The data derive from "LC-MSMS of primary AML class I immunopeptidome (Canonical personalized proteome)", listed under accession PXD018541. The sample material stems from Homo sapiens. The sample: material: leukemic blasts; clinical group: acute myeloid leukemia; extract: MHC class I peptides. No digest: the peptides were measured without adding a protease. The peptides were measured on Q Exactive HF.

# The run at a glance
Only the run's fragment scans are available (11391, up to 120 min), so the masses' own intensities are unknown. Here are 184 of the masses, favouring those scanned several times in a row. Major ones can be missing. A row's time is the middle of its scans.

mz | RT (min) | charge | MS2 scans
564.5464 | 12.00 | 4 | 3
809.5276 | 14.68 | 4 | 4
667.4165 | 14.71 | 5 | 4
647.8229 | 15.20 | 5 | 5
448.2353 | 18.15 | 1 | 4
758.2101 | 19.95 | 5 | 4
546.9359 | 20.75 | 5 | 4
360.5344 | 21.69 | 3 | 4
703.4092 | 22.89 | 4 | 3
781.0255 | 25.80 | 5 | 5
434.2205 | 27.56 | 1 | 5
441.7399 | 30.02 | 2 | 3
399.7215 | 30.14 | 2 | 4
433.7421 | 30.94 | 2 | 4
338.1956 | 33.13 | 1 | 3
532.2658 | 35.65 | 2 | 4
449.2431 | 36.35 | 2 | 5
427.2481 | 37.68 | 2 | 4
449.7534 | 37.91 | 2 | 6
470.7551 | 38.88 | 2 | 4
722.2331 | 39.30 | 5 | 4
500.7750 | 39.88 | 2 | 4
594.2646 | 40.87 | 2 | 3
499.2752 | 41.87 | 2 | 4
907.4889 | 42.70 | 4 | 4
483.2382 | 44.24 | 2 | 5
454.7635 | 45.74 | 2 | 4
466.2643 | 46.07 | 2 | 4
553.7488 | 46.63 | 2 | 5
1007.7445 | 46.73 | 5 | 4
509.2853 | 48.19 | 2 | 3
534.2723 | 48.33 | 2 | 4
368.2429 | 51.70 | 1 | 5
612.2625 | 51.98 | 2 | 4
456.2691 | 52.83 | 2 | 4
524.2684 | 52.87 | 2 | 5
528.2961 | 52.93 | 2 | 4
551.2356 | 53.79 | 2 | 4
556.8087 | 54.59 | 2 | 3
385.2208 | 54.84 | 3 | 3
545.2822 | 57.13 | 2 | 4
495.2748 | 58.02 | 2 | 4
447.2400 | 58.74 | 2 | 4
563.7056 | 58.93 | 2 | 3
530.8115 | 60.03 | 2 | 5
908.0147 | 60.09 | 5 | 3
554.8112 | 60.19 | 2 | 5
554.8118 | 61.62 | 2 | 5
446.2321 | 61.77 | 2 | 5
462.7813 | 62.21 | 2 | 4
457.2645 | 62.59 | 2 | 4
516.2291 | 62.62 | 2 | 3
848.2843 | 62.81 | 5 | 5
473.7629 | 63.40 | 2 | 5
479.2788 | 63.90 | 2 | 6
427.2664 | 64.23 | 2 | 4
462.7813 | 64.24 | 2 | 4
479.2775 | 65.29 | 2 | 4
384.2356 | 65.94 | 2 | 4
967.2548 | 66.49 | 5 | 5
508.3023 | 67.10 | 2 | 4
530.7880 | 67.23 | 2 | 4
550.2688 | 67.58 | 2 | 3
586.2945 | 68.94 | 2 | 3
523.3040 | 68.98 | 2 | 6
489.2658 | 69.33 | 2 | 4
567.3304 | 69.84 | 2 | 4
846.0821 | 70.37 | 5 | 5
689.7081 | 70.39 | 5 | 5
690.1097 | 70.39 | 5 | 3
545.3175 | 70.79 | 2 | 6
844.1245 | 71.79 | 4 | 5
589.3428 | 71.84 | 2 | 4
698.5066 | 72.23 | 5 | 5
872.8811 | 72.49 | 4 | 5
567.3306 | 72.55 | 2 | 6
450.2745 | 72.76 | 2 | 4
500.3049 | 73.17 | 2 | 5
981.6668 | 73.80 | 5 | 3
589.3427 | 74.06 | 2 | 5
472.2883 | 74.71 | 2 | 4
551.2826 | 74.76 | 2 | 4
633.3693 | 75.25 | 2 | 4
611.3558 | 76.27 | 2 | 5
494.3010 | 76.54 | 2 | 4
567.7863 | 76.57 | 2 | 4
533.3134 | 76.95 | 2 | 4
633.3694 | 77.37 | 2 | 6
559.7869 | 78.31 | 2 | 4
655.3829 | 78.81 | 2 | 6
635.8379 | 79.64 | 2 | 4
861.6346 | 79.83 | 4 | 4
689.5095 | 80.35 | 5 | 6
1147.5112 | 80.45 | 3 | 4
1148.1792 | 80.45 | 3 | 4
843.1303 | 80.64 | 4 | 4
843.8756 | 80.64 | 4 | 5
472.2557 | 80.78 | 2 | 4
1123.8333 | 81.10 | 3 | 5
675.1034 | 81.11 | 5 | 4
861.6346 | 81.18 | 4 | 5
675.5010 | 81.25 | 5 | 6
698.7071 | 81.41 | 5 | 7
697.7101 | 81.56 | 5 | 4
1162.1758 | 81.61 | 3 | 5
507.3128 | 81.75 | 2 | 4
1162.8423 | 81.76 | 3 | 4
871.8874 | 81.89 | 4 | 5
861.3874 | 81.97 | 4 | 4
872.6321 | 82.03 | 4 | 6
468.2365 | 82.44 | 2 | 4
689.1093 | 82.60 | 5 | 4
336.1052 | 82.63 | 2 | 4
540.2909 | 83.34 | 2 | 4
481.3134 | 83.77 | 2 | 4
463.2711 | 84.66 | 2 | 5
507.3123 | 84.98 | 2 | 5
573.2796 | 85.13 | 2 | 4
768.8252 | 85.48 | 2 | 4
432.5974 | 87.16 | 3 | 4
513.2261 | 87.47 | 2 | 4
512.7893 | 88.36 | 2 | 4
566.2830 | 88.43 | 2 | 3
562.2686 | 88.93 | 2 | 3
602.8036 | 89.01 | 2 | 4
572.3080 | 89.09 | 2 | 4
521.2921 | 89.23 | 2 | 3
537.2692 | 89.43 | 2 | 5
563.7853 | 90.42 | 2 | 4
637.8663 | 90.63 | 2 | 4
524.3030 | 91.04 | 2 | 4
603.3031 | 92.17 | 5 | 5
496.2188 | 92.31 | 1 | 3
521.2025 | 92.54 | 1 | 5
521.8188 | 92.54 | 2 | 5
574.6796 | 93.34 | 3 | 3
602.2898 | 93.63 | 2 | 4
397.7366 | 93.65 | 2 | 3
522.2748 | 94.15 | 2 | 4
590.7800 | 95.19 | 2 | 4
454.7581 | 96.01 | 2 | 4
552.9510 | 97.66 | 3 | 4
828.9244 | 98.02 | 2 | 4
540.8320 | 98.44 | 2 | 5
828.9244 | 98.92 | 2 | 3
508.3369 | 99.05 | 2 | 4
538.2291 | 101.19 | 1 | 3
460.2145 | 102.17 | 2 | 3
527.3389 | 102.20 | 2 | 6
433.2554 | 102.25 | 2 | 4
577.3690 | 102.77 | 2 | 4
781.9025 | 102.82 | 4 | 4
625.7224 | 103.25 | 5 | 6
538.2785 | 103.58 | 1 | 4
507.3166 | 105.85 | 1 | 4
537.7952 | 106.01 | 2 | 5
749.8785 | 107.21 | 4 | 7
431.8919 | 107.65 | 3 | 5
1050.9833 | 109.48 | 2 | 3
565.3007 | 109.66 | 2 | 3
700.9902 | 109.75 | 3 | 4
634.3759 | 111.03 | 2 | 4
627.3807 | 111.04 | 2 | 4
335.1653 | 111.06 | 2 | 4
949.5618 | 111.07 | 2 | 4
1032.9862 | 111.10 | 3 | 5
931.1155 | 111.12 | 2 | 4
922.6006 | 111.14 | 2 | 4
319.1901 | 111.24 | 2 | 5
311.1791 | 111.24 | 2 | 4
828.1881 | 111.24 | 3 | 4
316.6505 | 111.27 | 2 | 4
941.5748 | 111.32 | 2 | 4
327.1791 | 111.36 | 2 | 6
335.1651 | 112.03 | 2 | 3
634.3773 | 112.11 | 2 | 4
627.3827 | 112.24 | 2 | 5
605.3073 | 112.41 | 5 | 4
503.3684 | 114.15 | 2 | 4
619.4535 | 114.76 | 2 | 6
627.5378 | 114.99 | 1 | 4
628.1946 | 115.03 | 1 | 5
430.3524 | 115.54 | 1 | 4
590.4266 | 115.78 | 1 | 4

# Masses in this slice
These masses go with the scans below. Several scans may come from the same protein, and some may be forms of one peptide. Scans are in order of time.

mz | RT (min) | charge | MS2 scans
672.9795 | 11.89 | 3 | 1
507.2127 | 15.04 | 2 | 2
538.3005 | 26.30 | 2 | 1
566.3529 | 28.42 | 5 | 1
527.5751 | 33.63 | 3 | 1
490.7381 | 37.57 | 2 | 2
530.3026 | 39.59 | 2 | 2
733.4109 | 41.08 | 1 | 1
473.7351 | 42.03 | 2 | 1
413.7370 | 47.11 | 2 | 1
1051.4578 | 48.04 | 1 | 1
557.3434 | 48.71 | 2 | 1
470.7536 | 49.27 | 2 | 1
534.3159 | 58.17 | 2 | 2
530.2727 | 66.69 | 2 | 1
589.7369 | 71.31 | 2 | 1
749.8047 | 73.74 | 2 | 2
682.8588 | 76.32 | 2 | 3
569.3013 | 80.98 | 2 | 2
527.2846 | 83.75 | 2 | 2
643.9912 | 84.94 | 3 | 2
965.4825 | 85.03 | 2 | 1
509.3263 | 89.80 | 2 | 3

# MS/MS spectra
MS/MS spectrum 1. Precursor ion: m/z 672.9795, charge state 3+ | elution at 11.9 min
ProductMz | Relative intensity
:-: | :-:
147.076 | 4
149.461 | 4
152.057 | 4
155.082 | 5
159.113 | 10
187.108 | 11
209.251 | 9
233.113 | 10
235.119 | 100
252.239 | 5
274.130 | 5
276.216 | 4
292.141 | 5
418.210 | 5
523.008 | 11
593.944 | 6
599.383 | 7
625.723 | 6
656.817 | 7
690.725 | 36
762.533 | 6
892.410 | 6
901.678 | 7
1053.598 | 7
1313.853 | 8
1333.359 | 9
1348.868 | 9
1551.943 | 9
Best match: none found

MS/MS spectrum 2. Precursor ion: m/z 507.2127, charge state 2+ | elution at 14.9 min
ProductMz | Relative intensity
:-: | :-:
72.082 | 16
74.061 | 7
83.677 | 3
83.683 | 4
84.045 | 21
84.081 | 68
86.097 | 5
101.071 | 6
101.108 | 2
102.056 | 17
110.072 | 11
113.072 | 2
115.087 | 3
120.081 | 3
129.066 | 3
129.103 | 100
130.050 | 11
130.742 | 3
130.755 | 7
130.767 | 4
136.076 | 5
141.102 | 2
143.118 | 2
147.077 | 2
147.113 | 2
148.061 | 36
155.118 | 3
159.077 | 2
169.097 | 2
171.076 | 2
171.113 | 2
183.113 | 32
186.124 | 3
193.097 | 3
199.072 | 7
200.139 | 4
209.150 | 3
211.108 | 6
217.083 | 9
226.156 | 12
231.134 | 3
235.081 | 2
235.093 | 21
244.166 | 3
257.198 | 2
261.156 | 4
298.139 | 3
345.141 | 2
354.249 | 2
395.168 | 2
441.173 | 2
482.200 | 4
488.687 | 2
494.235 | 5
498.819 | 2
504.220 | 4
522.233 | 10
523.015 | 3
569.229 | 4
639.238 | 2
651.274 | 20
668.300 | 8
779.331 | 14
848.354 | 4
Best match: (pyro)-QVSSHEQSE
Confidence in the match: almost certain, 99%
Protein: Filaggrin (FLG, P20930), a common contaminant
Labelled peaks:
* 72.08 = Imm-V
* 84.05 = a1
* 101.07 = Imm-Q
* 102.06 = Imm-E
* 110.07 = Imm-H
* 130.05 = y1-H2O
* 148.06 = y1
* 183.11 = a2
* 193.10 = b2-H2O
* 211.11 = b2
* 217.08 = y2-H2O
* 235.09 = y2
* 298.14 = b3
* 345.14 = y3-H2O
* 395.17 = int(HEQ)
* 441.17 = int(SSHE)
* 482.20 = int(SHEQ)
* 494.24 = a5
* 504.22 = b5-H2O
* 522.23 = b5
* 651.27 = b6
* 779.33 = b7
* 848.35 = b8-H2O

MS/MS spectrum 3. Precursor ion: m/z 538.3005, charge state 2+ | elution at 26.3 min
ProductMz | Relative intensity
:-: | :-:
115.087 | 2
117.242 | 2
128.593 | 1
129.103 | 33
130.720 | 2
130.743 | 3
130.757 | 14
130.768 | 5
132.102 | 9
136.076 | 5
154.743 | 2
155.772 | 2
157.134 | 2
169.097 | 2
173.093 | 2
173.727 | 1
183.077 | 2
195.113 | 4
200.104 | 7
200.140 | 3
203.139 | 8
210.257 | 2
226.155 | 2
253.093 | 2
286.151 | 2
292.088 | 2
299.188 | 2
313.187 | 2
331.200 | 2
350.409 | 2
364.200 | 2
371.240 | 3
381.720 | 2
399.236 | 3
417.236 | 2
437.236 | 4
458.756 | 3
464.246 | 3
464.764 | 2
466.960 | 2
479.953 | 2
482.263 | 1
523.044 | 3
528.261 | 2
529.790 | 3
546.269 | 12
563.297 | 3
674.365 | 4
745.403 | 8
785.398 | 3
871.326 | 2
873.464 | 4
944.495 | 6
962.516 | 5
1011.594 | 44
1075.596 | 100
Best match: ERIM(ox)KAQAL
Confidence in the match: almost certain, 99%
Protein: Heat shock protein HSP 90-beta (HSP90AB1, P08238) (or a close relative)
Labelled peaks:
* 132.10 = y1
* 203.14 = y2
* 286.15 = b2
* 313.19 = y3-H2O
* 331.20 = y3
* 364.20 = b6-H2O++
* 371.24 = a3
* 399.24 = b3
* 437.24 = b7++
* 464.25 = b8-NH3++
* 528.26 = b4-H2O
* 529.79 = parent-NH3++
* 546.27 = b4
* 674.37 = b5
* 745.40 = b6
* 873.46 = b7
* 944.50 = b8
* 1075.60 = parent

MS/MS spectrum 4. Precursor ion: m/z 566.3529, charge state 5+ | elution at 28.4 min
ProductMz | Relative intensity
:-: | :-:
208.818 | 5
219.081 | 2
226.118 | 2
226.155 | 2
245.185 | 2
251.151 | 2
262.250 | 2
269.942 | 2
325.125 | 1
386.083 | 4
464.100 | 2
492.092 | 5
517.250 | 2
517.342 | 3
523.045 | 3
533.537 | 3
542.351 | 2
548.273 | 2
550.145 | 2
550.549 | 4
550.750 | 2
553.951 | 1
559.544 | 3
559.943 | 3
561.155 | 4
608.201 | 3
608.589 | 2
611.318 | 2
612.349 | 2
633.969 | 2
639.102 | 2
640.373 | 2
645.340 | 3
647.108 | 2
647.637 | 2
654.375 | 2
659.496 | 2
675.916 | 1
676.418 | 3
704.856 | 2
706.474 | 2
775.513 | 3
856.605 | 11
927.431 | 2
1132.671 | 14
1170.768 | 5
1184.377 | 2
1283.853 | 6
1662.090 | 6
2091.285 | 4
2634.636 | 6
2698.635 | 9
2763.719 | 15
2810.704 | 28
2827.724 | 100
Best match: KNKRILM(ox)EHIHKLKADKARKKLL
Confidence in the match: highly likely, 90%
Protein: Large ribosomal subunit protein eL19 (RPL19, P84098)
Labelled peaks:
* 226.12 = b2-NH3
* 245.19 = y2
* 640.37 = b10++
* 706.47 = y12++
* 856.61 = y7
* 1170.77 = y10
* 1283.85 = y11
* 1662.09 = y14
* 2827.72 = parent

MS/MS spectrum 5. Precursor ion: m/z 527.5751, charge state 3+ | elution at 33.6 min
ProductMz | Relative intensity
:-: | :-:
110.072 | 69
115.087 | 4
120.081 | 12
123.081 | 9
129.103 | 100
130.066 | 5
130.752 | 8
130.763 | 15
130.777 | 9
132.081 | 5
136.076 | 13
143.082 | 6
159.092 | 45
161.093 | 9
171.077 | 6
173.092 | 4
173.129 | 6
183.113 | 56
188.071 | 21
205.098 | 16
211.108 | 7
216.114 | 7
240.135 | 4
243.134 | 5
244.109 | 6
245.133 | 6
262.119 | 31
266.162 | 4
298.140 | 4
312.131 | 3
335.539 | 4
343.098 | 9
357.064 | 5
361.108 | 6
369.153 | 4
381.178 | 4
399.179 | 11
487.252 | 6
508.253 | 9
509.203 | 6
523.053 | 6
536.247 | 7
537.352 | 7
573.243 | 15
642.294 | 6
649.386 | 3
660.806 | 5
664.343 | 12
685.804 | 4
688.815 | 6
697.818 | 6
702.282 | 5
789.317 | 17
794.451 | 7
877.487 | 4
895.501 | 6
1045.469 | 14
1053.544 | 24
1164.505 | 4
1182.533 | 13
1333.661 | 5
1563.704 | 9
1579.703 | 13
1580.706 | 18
Best match: (pyro)-QVSTHKQSESSHGW
Confidence in the match: almost certain, 99%
Protein: Filaggrin (FLG, P20930), a common contaminant
Labelled peaks:
* 110.07 = Imm-H
* 159.09 = Imm-W
* 183.11 = a2
* 205.10 = y1
* 211.11 = b2
* 244.11 = y2-H2O
* 262.12 = y2
* 266.16 = int(HK)
* 298.14 = b3
* 312.13 = int(SSH)
* 369.15 = int(SSHG)
* 381.18 = b4-H2O
* 399.18 = y3
* 508.25 = a5
* 536.25 = b5
* 573.24 = y5
* 642.29 = y11++
* 664.34 = b6
* 685.80 = y12++
* 688.82 = b13++
* 702.28 = y6
* 789.32 = y7
* 1045.47 = y9
* 1182.53 = b11
* 1580.71 = parent

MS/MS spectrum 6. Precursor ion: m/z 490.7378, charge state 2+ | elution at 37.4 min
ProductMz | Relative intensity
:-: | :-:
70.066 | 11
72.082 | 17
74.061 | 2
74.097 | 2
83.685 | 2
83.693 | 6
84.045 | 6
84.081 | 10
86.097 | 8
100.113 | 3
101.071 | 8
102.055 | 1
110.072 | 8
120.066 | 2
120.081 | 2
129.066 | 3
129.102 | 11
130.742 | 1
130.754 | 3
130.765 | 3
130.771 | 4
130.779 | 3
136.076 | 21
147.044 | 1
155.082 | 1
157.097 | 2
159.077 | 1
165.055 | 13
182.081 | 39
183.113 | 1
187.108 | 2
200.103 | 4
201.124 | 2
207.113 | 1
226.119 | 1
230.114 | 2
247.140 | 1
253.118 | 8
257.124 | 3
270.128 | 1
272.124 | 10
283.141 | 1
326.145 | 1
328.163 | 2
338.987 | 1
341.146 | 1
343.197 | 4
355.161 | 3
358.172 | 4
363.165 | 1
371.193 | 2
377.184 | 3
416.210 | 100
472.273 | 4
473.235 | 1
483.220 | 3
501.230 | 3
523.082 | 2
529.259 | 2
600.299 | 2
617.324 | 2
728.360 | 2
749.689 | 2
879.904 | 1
Best match: VGDVTGAQAY
Confidence in the match: almost certain, 99%
Protein: Interferon-induced transmembrane protein 2 (IFITM2, Q01629) (or a close relative)
Labelled peaks:
* 72.08 = Imm-V
* 74.06 = Imm-T
* 84.05 = Imm-Q-NH3
* 101.07 = Imm-Q
* 129.10 = a2
* 136.08 = Imm-Y
* 157.10 = b2
* 182.08 = y1
* 230.11 = int(TGA)
* 253.12 = y2
* 257.12 = int(GAQ)
* 272.12 = b3
* 328.16 = int(GAQA)
* 343.20 = a4
* 358.17 = int(TGAQ)
* 363.17 = y3-H2O
* 371.19 = b4
* 529.26 = b6
* 600.30 = b7
* 728.36 = b8

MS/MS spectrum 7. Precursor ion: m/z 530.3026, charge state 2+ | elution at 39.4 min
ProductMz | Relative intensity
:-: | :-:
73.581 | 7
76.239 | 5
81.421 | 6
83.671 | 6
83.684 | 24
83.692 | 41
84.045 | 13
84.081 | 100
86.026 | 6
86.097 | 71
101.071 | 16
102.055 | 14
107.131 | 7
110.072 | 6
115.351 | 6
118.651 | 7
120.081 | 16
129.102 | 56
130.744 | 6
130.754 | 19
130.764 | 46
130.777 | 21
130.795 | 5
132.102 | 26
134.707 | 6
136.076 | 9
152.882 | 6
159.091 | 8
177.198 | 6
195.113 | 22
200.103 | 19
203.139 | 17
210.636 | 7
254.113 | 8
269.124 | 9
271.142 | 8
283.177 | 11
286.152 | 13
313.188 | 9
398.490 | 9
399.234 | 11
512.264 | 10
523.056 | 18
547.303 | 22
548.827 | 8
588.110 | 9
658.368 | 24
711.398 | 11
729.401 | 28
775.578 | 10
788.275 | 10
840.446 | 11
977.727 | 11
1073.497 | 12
Against scan 3, the neutral mass is about 16.00 Da lighter. Shared peaks include that scan's b2, b3, y1 and y2. Moved by the same mass: that scan's b5 to 658.37, b6 to 729.40.
Best match: ERIMKAQAL
Confidence in the match: almost certain, 99%
Protein: Heat shock protein HSP 90-beta (HSP90AB1, P08238) (or a close relative)
Labelled peaks:
* 84.05 = Imm-E-H2O
* 84.08 = Imm-K-NH3
* 86.10 = Imm-L/I
* 101.07 = Imm-Q
* 102.06 = a1
* 132.10 = y1
* 203.14 = y2
* 269.12 = b2-NH3
* 271.14 = int(AQA)
* 286.15 = b2
* 313.19 = y3-H2O
* 399.23 = b3
* 512.26 = b4-H2O
* 658.37 = b5
* 711.40 = b6-H2O
* 729.40 = b6
* 840.45 = b7-NH3

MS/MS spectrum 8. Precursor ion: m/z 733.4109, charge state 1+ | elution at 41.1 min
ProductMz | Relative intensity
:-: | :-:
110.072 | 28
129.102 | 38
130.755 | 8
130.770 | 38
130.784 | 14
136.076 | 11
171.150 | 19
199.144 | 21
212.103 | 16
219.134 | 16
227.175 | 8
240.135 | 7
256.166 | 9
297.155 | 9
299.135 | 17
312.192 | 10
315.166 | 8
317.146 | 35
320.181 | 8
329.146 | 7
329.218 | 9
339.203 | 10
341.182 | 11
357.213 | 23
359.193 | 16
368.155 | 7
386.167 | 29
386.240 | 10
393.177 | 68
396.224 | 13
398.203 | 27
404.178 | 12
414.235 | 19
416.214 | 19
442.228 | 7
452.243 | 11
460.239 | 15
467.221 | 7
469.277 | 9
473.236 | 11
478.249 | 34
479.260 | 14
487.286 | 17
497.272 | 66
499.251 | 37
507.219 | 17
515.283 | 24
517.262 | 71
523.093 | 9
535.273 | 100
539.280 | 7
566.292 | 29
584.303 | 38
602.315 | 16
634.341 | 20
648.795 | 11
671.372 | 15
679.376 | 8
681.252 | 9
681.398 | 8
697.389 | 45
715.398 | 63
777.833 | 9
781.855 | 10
Best match: VVGTGTSL
Confidence in the match: almost certain, 98%
Protein: Dolichyl-diphosphooligosaccharide--protein glycosyltransferase subunit KCP2 (KRTCAP2, Q8N6L1)
Labelled peaks:
* 171.15 = a2
* 199.14 = b2
* 219.13 = y2
* 256.17 = b3
* 315.17 = int(VGTG)
* 317.15 = int(GTGT)
* 320.18 = y3
* 329.22 = a4
* 339.20 = b4-H2O
* 357.21 = b4
* 359.19 = y4-H2O
* 386.24 = a5
* 396.22 = b5-H2O
* 414.24 = b5
* 460.24 = y5-H2O
* 478.25 = y5
* 487.29 = a6
* 497.27 = b6-H2O
* 515.28 = b6
* 517.26 = y6-H2O
* 535.27 = y6
* 584.30 = b7-H2O
* 602.32 = b7
* 634.34 = y7
* 715.40 = parent-H2O

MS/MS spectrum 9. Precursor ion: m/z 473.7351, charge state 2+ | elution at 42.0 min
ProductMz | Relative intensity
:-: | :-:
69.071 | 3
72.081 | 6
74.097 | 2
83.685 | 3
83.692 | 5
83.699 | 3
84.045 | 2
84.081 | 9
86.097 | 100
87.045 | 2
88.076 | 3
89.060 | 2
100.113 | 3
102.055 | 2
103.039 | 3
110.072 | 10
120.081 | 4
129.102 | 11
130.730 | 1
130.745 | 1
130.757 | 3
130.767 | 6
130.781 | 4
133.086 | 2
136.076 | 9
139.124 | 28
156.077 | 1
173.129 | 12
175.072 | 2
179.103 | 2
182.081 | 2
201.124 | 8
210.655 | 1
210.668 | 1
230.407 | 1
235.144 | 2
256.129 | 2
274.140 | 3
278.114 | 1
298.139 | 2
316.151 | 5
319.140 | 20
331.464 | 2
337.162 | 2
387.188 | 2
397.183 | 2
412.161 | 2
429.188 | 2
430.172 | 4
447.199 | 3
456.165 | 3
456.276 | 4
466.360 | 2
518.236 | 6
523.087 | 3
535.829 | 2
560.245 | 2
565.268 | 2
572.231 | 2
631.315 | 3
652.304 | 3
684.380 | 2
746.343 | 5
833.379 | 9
Best match: ISDLAQHY
Confidence in the match: almost certain, 99%
Protein: T-complex protein 1 subunit gamma (CCT3, P49368)
Labelled peaks:
* 84.05 = Imm-Q-NH3
* 86.10 = Imm-L/I
* 110.07 = Imm-H
* 136.08 = Imm-Y
* 173.13 = a2
* 182.08 = y1
* 201.12 = b2
* 298.14 = b3-H2O
* 316.15 = b3
* 319.14 = y2
* 337.16 = int(AQH)
* 387.19 = int(SDLA)
* 429.19 = y3-H2O
* 430.17 = y3-NH3
* 447.20 = y3
* 518.24 = y4
* 631.32 = y5
* 746.34 = y6
* 833.38 = y7

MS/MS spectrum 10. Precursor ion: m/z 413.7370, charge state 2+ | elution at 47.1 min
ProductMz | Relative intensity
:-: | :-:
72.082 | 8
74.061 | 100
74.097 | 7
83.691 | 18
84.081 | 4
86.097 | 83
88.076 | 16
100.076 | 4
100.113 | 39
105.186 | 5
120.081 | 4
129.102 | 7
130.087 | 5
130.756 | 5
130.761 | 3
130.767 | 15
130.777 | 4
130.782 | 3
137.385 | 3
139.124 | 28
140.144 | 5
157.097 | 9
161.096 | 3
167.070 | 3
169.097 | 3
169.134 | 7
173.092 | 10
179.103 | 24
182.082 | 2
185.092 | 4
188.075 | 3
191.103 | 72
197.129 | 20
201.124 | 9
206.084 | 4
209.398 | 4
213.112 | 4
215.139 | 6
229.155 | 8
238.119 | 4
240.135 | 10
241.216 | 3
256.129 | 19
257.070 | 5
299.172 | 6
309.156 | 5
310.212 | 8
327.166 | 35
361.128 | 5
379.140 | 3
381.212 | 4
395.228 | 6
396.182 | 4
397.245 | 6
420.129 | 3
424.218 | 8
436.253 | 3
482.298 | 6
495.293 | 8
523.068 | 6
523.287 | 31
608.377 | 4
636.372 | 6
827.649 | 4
Best match: SPAAPVITA
Confidence in the match: almost certain, 99%
Protein: Protein PRRC2C (PRRC2C, Q9Y520)
Labelled peaks:
* 72.08 = Imm-V
* 74.06 = Imm-T
* 86.10 = Imm-L/I
* 157.10 = a2
* 173.09 = y2-H2O
* 185.09 = b2
* 191.10 = y2
* 238.12 = b3-H2O
* 240.14 = int(PAA)
* 256.13 = b3
* 299.17 = a4
* 309.16 = b4-H2O
* 310.21 = int(PVI)
* 327.17 = b4
* 424.22 = b5
* 436.25 = int(PAAPV)
* 482.30 = y5-H2O
* 495.29 = a6
* 523.29 = b6
* 608.38 = a7
* 636.37 = b7

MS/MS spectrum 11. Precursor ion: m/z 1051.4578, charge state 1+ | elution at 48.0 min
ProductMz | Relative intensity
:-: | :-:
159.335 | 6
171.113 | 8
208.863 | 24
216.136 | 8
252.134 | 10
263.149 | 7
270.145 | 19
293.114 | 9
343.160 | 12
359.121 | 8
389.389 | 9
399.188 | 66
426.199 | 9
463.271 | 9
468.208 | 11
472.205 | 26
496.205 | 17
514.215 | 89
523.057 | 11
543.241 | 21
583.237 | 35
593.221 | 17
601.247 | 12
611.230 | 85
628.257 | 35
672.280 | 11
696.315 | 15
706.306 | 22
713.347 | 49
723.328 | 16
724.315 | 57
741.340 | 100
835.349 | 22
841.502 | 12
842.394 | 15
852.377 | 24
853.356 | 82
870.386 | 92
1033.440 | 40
Best match: PTAEDNLEY
Confidence in the match: almost certain, 99%
Protein: Crk-like protein (CRKL, P46109)
Labelled peaks:
* 171.11 = a2
* 270.15 = b3
* 293.11 = y2-H2O
* 343.16 = int(DNL)
* 359.12 = int(EDN)
* 399.19 = b4
* 472.21 = int(EDNL)
* 496.21 = b5-H2O
* 514.22 = b5
* 611.23 = b6-NH3
* 628.26 = b6
* 713.35 = a7
* 723.33 = b7-H2O
* 724.32 = b7-NH3
* 741.34 = b7
* 835.35 = y7-H2O
* 842.39 = a8
* 852.38 = b8-H2O
* 853.36 = y7
* 870.39 = b8
* 1033.44 = parent-H2O

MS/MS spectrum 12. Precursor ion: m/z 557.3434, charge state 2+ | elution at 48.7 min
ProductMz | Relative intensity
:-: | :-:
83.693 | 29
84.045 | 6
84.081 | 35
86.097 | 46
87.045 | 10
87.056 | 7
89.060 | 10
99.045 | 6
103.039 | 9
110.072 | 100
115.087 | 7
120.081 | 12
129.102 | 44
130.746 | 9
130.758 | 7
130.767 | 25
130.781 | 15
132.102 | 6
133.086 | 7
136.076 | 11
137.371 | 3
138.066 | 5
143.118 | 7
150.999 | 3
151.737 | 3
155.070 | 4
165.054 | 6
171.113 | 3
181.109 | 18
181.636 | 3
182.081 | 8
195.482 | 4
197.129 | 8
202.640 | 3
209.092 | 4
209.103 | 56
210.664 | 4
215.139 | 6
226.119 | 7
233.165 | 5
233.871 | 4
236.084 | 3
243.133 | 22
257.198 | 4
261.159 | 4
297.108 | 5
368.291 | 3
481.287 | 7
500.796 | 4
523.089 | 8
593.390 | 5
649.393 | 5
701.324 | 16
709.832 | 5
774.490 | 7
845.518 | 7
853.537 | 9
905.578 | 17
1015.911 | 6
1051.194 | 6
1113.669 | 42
Best match: HAKKKFLEL
Confidence in the match: more likely than not, 75%
Protein: Zinc finger protein 445 (ZNF445, P59923), if the peptide is right
Labelled peaks:
* 84.05 = Imm-E-H2O
* 84.08 = Imm-K-NH3
* 86.10 = Imm-L/I
* 110.07 = Imm-H
* 120.08 = Imm-F
* 132.10 = y1
* 181.11 = a2
* 209.10 = b2
* 243.13 = y2-H2O
* 593.39 = b5
* 649.39 = y5
* 853.54 = b7
* 905.58 = y7

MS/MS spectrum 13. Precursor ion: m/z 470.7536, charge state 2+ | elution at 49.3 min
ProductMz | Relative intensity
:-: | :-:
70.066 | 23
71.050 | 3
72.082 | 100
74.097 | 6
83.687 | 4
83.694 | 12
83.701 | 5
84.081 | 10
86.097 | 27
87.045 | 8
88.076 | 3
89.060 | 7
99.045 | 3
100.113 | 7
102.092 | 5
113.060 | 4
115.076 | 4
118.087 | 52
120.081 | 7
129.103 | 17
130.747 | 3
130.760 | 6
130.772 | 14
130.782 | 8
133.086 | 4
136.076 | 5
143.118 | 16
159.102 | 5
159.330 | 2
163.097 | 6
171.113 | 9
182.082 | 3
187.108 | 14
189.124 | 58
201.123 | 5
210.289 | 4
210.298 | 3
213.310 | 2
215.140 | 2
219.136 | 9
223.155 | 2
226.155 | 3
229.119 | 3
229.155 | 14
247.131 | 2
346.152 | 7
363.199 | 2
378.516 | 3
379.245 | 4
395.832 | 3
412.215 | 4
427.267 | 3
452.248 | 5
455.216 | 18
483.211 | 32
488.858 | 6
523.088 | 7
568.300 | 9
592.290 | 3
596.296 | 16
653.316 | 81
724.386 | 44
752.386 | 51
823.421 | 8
Best match: (pyro)-QPHHIGVAV
Confidence in the match: almost certain, 99%
Protein: Nuclear factor 1 C-type (NFIC, P08651)
Labelled peaks:
* 70.07 = Imm-P
* 72.08 = Imm-V
* 86.10 = Imm-L/I
* 118.09 = y1
* 171.11 = y2-H2O
* 189.12 = y2
* 346.15 = b3
* 412.22 = b8++
* 455.22 = a4
* 483.21 = b4
* 568.30 = a5
* 596.30 = b5
* 653.32 = b6
* 724.39 = a7
* 752.39 = b7
* 823.42 = b8

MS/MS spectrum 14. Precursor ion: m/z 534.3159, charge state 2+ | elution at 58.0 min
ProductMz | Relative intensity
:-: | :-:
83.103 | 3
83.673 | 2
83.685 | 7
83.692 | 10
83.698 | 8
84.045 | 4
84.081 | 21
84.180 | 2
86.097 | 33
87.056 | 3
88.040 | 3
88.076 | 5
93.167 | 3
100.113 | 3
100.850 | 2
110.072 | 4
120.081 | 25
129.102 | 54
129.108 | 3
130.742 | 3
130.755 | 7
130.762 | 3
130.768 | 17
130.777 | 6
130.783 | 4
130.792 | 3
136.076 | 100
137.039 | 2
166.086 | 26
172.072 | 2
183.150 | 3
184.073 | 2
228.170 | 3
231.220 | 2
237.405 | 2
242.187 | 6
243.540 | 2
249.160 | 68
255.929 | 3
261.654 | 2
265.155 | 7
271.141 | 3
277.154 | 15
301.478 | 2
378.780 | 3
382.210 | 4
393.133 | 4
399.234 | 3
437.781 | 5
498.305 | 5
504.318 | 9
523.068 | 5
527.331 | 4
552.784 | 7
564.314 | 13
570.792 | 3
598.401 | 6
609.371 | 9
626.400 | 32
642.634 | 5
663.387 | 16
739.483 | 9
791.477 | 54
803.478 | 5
Best match: YLKVKGNVF
Confidence in the match: almost certain, 99%
Protein: Large ribosomal subunit protein eL19 (RPL19, P84098)
Labelled peaks:
* 84.08 = Imm-K-NH3
* 86.10 = Imm-L/I
* 87.06 = Imm-N
* 120.08 = Imm-F
* 136.08 = Imm-Y
* 166.09 = y1
* 172.07 = int(GN)
* 228.17 = int(KV)
* 242.19 = int(LK)
* 249.16 = a2
* 265.16 = y2
* 271.14 = int(GNV)
* 277.15 = b2
* 399.23 = int(VKGN)
* 504.32 = b4
* 564.31 = y5
* 663.39 = y6
* 791.48 = y7
* 803.48 = b7

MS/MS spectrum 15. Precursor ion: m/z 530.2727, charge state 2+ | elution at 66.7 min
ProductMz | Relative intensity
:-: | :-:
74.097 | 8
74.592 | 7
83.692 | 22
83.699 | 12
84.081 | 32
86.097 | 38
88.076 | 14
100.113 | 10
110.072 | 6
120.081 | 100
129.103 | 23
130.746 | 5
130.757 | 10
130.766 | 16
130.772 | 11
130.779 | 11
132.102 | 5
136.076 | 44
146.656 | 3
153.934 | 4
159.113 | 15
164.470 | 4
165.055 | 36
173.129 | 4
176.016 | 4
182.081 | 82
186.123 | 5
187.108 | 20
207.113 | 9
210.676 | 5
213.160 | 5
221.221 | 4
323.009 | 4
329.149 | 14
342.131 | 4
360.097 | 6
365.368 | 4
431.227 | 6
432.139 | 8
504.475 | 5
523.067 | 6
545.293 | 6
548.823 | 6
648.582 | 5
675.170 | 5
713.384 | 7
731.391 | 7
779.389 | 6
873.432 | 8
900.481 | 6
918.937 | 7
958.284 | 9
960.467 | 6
Best match: VSDKTLSFY
Confidence in the match: more likely than not, 80%
Protein: ATP-binding cassette sub-family F member 2 (ABCF2, Q9UG63), if the peptide is right
Labelled peaks:
* 84.08 = Imm-K-NH3
* 86.10 = Imm-L/I
* 120.08 = Imm-F
* 136.08 = Imm-Y
* 159.11 = a2
* 182.08 = y1
* 187.11 = b2
* 329.15 = y2
* 713.38 = b7-H2O
* 731.39 = b7
* 873.43 = y7
* 960.47 = y8

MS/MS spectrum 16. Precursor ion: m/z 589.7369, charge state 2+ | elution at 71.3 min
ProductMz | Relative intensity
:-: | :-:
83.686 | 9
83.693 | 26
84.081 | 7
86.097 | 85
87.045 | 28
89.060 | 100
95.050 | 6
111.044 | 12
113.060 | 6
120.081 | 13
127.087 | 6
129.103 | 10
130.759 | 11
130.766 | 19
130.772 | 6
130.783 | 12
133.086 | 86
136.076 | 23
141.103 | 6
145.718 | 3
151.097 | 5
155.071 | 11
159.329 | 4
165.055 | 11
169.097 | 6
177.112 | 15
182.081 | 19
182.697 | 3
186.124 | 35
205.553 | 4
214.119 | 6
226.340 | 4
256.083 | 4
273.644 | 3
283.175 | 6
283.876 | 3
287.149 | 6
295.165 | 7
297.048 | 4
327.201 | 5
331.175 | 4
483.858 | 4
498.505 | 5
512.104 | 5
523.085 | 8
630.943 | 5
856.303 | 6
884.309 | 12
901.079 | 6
Best match: no reliable match

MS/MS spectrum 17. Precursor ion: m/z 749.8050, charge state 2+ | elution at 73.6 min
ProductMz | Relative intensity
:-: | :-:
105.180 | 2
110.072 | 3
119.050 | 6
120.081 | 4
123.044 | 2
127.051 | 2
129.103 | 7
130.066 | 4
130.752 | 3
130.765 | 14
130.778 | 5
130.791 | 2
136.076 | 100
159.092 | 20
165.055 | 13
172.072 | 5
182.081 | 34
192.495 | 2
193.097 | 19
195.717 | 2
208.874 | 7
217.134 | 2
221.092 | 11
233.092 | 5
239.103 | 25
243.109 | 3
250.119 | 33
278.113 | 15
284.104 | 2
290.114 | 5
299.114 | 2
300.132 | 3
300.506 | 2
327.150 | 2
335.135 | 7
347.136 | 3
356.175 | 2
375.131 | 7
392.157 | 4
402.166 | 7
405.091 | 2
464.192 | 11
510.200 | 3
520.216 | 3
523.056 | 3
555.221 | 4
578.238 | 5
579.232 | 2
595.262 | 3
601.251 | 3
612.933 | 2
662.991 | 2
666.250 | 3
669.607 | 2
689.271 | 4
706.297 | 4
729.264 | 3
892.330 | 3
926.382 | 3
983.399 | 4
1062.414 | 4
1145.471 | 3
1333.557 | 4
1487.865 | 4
Best match: NYWNQGYGNYGY
Confidence in the match: almost certain, 99%
Protein: Heterogeneous nuclear ribonucleoprotein D0 (HNRNPD, Q14103)
Labelled peaks:
* 136.08 = Imm-Y
* 159.09 = Imm-W
* 172.07 = int(GN)
* 182.08 = y1
* 221.09 = y2-H2O
* 239.10 = y2
* 243.11 = int(NQ)
* 250.12 = a2
* 278.11 = b2
* 300.13 = int(NQG)
* 335.14 = int(YGN)
* 392.16 = int(GYGN)
* 402.17 = y3
* 464.19 = b3
* 578.24 = b4
* 689.27 = b5-NH3
* 706.30 = b5
* 926.38 = b7
* 983.40 = b8

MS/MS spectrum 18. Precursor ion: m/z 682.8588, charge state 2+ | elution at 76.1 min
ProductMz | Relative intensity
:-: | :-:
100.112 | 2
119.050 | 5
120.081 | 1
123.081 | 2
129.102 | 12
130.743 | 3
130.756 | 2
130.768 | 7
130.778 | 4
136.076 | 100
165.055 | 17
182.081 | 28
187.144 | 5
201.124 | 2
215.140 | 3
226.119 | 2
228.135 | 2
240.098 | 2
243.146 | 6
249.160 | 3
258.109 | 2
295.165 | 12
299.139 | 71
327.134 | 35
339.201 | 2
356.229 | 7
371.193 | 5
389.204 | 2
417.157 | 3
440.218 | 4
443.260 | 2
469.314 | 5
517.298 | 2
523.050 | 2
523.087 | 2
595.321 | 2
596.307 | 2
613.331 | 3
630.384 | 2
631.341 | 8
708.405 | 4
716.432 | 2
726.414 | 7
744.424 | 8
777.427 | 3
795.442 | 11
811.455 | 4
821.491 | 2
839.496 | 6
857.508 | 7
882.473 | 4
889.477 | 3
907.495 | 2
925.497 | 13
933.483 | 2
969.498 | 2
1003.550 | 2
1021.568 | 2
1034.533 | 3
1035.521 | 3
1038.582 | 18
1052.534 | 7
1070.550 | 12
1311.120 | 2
Best match: YYINKISSTLY
Confidence in the match: almost certain, 99%
Protein: Dolichyl-diphosphooligosaccharide--protein glycosyltransferase subunit KCP2 (KRTCAP2, Q8N6L1)
Labelled peaks:
* 136.08 = Imm-Y
* 182.08 = y1
* 187.14 = int(TL-CO)
* 201.12 = int(IS)
* 215.14 = int(TL)
* 228.14 = int(IN)
* 243.15 = int(NK)
* 295.17 = y2
* 299.14 = a2
* 327.13 = b2
* 356.23 = int(INK)
* 389.20 = int(ISST)
* 440.22 = b3
* 443.26 = int(NKIS)
* 469.31 = int(INKI)
* 777.43 = b6-H2O
* 795.44 = b6
* 811.46 = y7
* 882.47 = b7
* 907.50 = y8-H2O
* 925.50 = y8
* 969.50 = b8
* 1038.58 = y9
* 1052.53 = b9-H2O
* 1070.55 = b9

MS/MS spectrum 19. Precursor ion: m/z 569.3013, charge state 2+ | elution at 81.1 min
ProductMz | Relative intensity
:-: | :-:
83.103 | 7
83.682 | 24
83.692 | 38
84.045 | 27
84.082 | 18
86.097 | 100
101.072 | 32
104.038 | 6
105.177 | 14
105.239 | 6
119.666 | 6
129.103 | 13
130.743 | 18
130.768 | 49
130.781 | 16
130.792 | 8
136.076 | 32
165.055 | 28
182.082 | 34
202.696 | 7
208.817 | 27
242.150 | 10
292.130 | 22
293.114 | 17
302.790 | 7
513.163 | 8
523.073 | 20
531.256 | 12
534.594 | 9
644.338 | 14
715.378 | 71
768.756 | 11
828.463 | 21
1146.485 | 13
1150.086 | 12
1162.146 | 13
Best match: KWTDLALQY
Confidence in the match: almost certain, 99%
Protein: Anaphase-promoting complex subunit 13 (ANAPC13, Q9BS18)
Labelled peaks:
* 84.05 = Imm-Q-NH3
* 84.08 = Imm-K-NH3
* 86.10 = Imm-L/I
* 101.07 = Imm-Q
* 136.08 = Imm-Y
* 182.08 = y1
* 292.13 = y2-H2O
* 293.11 = y2-NH3
* 531.26 = b4
* 644.34 = b5
* 715.38 = b6
* 828.46 = b7

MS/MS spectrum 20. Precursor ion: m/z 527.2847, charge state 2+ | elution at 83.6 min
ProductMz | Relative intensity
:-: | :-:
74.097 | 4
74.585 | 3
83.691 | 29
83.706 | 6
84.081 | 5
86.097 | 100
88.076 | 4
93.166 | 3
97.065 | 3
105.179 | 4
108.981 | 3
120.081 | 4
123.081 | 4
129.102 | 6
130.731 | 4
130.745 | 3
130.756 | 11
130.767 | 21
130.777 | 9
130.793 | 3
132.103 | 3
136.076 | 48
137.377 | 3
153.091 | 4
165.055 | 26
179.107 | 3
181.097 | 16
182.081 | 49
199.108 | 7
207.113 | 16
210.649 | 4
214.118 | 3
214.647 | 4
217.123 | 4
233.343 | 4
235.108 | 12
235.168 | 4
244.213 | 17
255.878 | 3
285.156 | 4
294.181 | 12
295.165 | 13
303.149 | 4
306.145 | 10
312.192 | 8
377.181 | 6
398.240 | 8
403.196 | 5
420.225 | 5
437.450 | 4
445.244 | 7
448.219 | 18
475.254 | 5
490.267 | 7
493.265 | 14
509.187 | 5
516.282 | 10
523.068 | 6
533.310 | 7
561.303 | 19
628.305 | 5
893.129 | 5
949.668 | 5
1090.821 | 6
Best match: YAAAALPTLY
Confidence in the match: almost certain, 99%
Protein: CUGBP Elav-like family member 2 (CELF2, O95319) (or a close relative)
Labelled peaks:
* 86.10 = Imm-L/I
* 136.08 = Imm-Y
* 181.10 = int(PT-H2O)
* 182.08 = y1
* 199.11 = int(PT)
* 207.11 = a2
* 214.12 = int(AAA)
* 235.11 = b2
* 285.16 = int(AAAA)
* 294.18 = int(LPT-H2O)
* 295.17 = y2
* 306.15 = b3
* 312.19 = int(LPT)
* 377.18 = b4
* 420.23 = a5
* 448.22 = b5
* 475.25 = y4-H2O
* 493.27 = y4
* 533.31 = a6
* 561.30 = b6

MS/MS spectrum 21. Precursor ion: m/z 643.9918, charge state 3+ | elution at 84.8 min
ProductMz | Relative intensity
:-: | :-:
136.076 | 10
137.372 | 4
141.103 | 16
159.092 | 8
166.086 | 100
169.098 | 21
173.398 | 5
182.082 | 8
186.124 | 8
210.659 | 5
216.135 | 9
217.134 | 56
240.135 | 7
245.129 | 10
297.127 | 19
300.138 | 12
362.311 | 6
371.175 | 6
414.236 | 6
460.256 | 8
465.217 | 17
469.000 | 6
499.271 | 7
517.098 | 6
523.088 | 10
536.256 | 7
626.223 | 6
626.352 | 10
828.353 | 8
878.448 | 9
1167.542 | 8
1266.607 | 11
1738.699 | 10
Best match: PFSKKDWYDVKAPAMF
Confidence in the match: almost certain, 99%
Protein: Small ribosomal subunit protein eS1 (RPS3A, P61247)
Labelled peaks:
* 136.08 = Imm-Y
* 141.10 = int(AP-CO)
* 159.09 = Imm-W
* 166.09 = y1
* 169.10 = int(AP)
* 216.14 = int(SK)
* 217.13 = a2
* 240.14 = int(APA)
* 245.13 = b2
* 297.13 = y2
* 300.14 = int(PAM)
* 371.18 = int(APAM)
* 414.24 = int(DVKA)
* 460.26 = b4
* 465.22 = y4
* 536.26 = y5
* 878.45 = y8
* 1167.54 = b9
* 1266.61 = b10

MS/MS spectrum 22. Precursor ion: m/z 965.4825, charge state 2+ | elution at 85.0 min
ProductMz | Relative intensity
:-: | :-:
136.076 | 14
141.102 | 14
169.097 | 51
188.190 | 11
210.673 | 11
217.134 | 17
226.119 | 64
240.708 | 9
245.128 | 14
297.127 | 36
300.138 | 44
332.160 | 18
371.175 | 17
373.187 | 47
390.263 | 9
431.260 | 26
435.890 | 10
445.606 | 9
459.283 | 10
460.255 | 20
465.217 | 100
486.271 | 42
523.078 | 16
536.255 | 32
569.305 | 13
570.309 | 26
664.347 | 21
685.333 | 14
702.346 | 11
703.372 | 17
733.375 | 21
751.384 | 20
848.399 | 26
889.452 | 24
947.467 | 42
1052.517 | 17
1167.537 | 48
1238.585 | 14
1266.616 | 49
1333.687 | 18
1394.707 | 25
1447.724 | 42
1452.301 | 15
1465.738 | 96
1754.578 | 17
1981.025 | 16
The same neutral mass as scan 21, at another charge and at about the same time. Recurring here: scan 21's b2, b4, b9, b10, y2, y4 and y5.
Best match: PFSKKDWYDVKAPAMF
Confidence in the match: almost certain, 99%
Protein: Small ribosomal subunit protein eS1 (RPS3A, P61247)
Labelled peaks:
* 136.08 = Imm-Y
* 141.10 = int(AP-CO)
* 169.10 = int(AP)
* 217.13 = a2
* 245.13 = b2
* 297.13 = y2
* 300.14 = int(PAM)
* 332.16 = b3
* 371.18 = int(APAM)
* 460.26 = b4
* 465.22 = y4
* 536.26 = y5
* 664.35 = y6
* 703.37 = b6
* 733.38 = b12++
* 889.45 = b7
* 1052.52 = b8
* 1167.54 = b9
* 1266.62 = b10
* 1394.71 = b11
* 1447.72 = b12-H2O
* 1465.74 = b12

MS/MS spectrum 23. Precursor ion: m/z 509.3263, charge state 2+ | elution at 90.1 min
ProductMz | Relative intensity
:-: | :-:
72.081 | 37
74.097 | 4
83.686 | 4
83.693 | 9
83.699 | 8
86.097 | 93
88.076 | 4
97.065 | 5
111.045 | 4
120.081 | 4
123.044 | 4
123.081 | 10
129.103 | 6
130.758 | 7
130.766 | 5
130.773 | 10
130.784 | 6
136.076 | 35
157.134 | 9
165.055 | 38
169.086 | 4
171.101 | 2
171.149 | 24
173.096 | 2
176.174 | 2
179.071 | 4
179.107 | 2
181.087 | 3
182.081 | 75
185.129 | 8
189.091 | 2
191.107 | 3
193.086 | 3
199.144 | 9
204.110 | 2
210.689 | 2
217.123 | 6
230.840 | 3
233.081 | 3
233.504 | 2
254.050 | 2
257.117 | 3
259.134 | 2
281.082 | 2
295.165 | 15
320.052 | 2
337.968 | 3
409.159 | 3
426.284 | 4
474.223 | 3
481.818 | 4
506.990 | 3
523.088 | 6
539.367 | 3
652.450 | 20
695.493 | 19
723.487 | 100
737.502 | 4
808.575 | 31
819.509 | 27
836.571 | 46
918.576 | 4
Best match: VVARLLALY
Confidence in the match: almost certain, 99%
Protein: Synaptic vesicle membrane protein VAT-1 homolog (VAT1, Q99536)
Labelled peaks:
* 72.08 = Imm-V
* 86.10 = Imm-L/I
* 136.08 = Imm-Y
* 157.13 = int(LA-CO)
* 171.15 = a2
* 182.08 = y1
* 185.13 = int(LA)
* 199.14 = b2
* 295.17 = y2
* 426.28 = b4
* 539.37 = b5
* 652.45 = b6
* 695.49 = a7
* 723.49 = b7
* 808.58 = a8
* 819.51 = y7
* 836.57 = b8
* 918.58 = y8

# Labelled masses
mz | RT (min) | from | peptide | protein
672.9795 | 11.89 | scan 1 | unknown | -
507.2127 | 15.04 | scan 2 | (pyro)-QVSSHEQSE | FLG, a contaminant
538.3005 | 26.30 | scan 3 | ERIM(ox)KAQAL | HSP90AB1 (or a close relative)
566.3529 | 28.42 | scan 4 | KNKRILM(ox)EHIHKLKADKARKKLL | RPL19
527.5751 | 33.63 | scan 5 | (pyro)-QVSTHKQSESSHGW | FLG, a contaminant
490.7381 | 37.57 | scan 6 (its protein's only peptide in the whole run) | VGDVTGAQAY | IFITM2 (or a close relative) (rests on one peptide)
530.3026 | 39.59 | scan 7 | ERIMKAQAL | HSP90AB1 (or a close relative)
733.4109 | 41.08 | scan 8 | VVGTGTSL | KRTCAP2
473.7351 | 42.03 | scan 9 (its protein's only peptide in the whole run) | ISDLAQHY | CCT3 (rests on one peptide)
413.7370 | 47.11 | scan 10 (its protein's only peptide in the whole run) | SPAAPVITA | PRRC2C (rests on one peptide)
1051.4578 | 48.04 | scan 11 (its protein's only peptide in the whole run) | PTAEDNLEY | CRKL (rests on one peptide)
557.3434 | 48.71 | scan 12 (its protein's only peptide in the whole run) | HAKKKFLEL (uncertain) | ZNF445, if the peptide is right (rests on one peptide)
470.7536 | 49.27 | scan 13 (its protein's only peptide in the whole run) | (pyro)-QPHHIGVAV | NFIC (rests on one peptide)
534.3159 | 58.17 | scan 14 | YLKVKGNVF | RPL19
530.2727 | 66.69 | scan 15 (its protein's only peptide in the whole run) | VSDKTLSFY (uncertain) | ABCF2, if the peptide is right (rests on one peptide)
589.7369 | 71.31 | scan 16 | unknown | -
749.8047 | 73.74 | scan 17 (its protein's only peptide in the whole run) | NYWNQGYGNYGY | HNRNPD (rests on one peptide)
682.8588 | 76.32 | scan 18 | YYINKISSTLY | KRTCAP2
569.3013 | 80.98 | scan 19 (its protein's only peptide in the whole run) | KWTDLALQY | ANAPC13 (rests on one peptide)
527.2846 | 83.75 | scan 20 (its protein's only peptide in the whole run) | YAAAALPTLY | CELF2 (or a close relative) (rests on one peptide)
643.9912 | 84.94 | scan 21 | PFSKKDWYDVKAPAMF | RPS3A
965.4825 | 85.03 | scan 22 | PFSKKDWYDVKAPAMF | RPS3A
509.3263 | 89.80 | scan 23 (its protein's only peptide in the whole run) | VVARLLALY | VAT1 (rests on one peptide)

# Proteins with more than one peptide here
- Scans 2 and 5: 2 peptides of Filaggrin (FLG, P20930), a common contaminant. These scans cover residues 796-809 and 1444-1452 of its 4061 residues.
- Scans 4 and 14: 2 peptides of Large ribosomal subunit protein eL19 (RPL19, P84098). These scans cover residues 124-155 of its 196 residues.
- Scans 8 and 18: 2 peptides of Dolichyl-diphosphooligosaccharide--protein glycosyltransferase subunit KCP2 (KRTCAP2, Q8N6L1). These scans cover residues 2-9 and 106-116 of its 136 residues.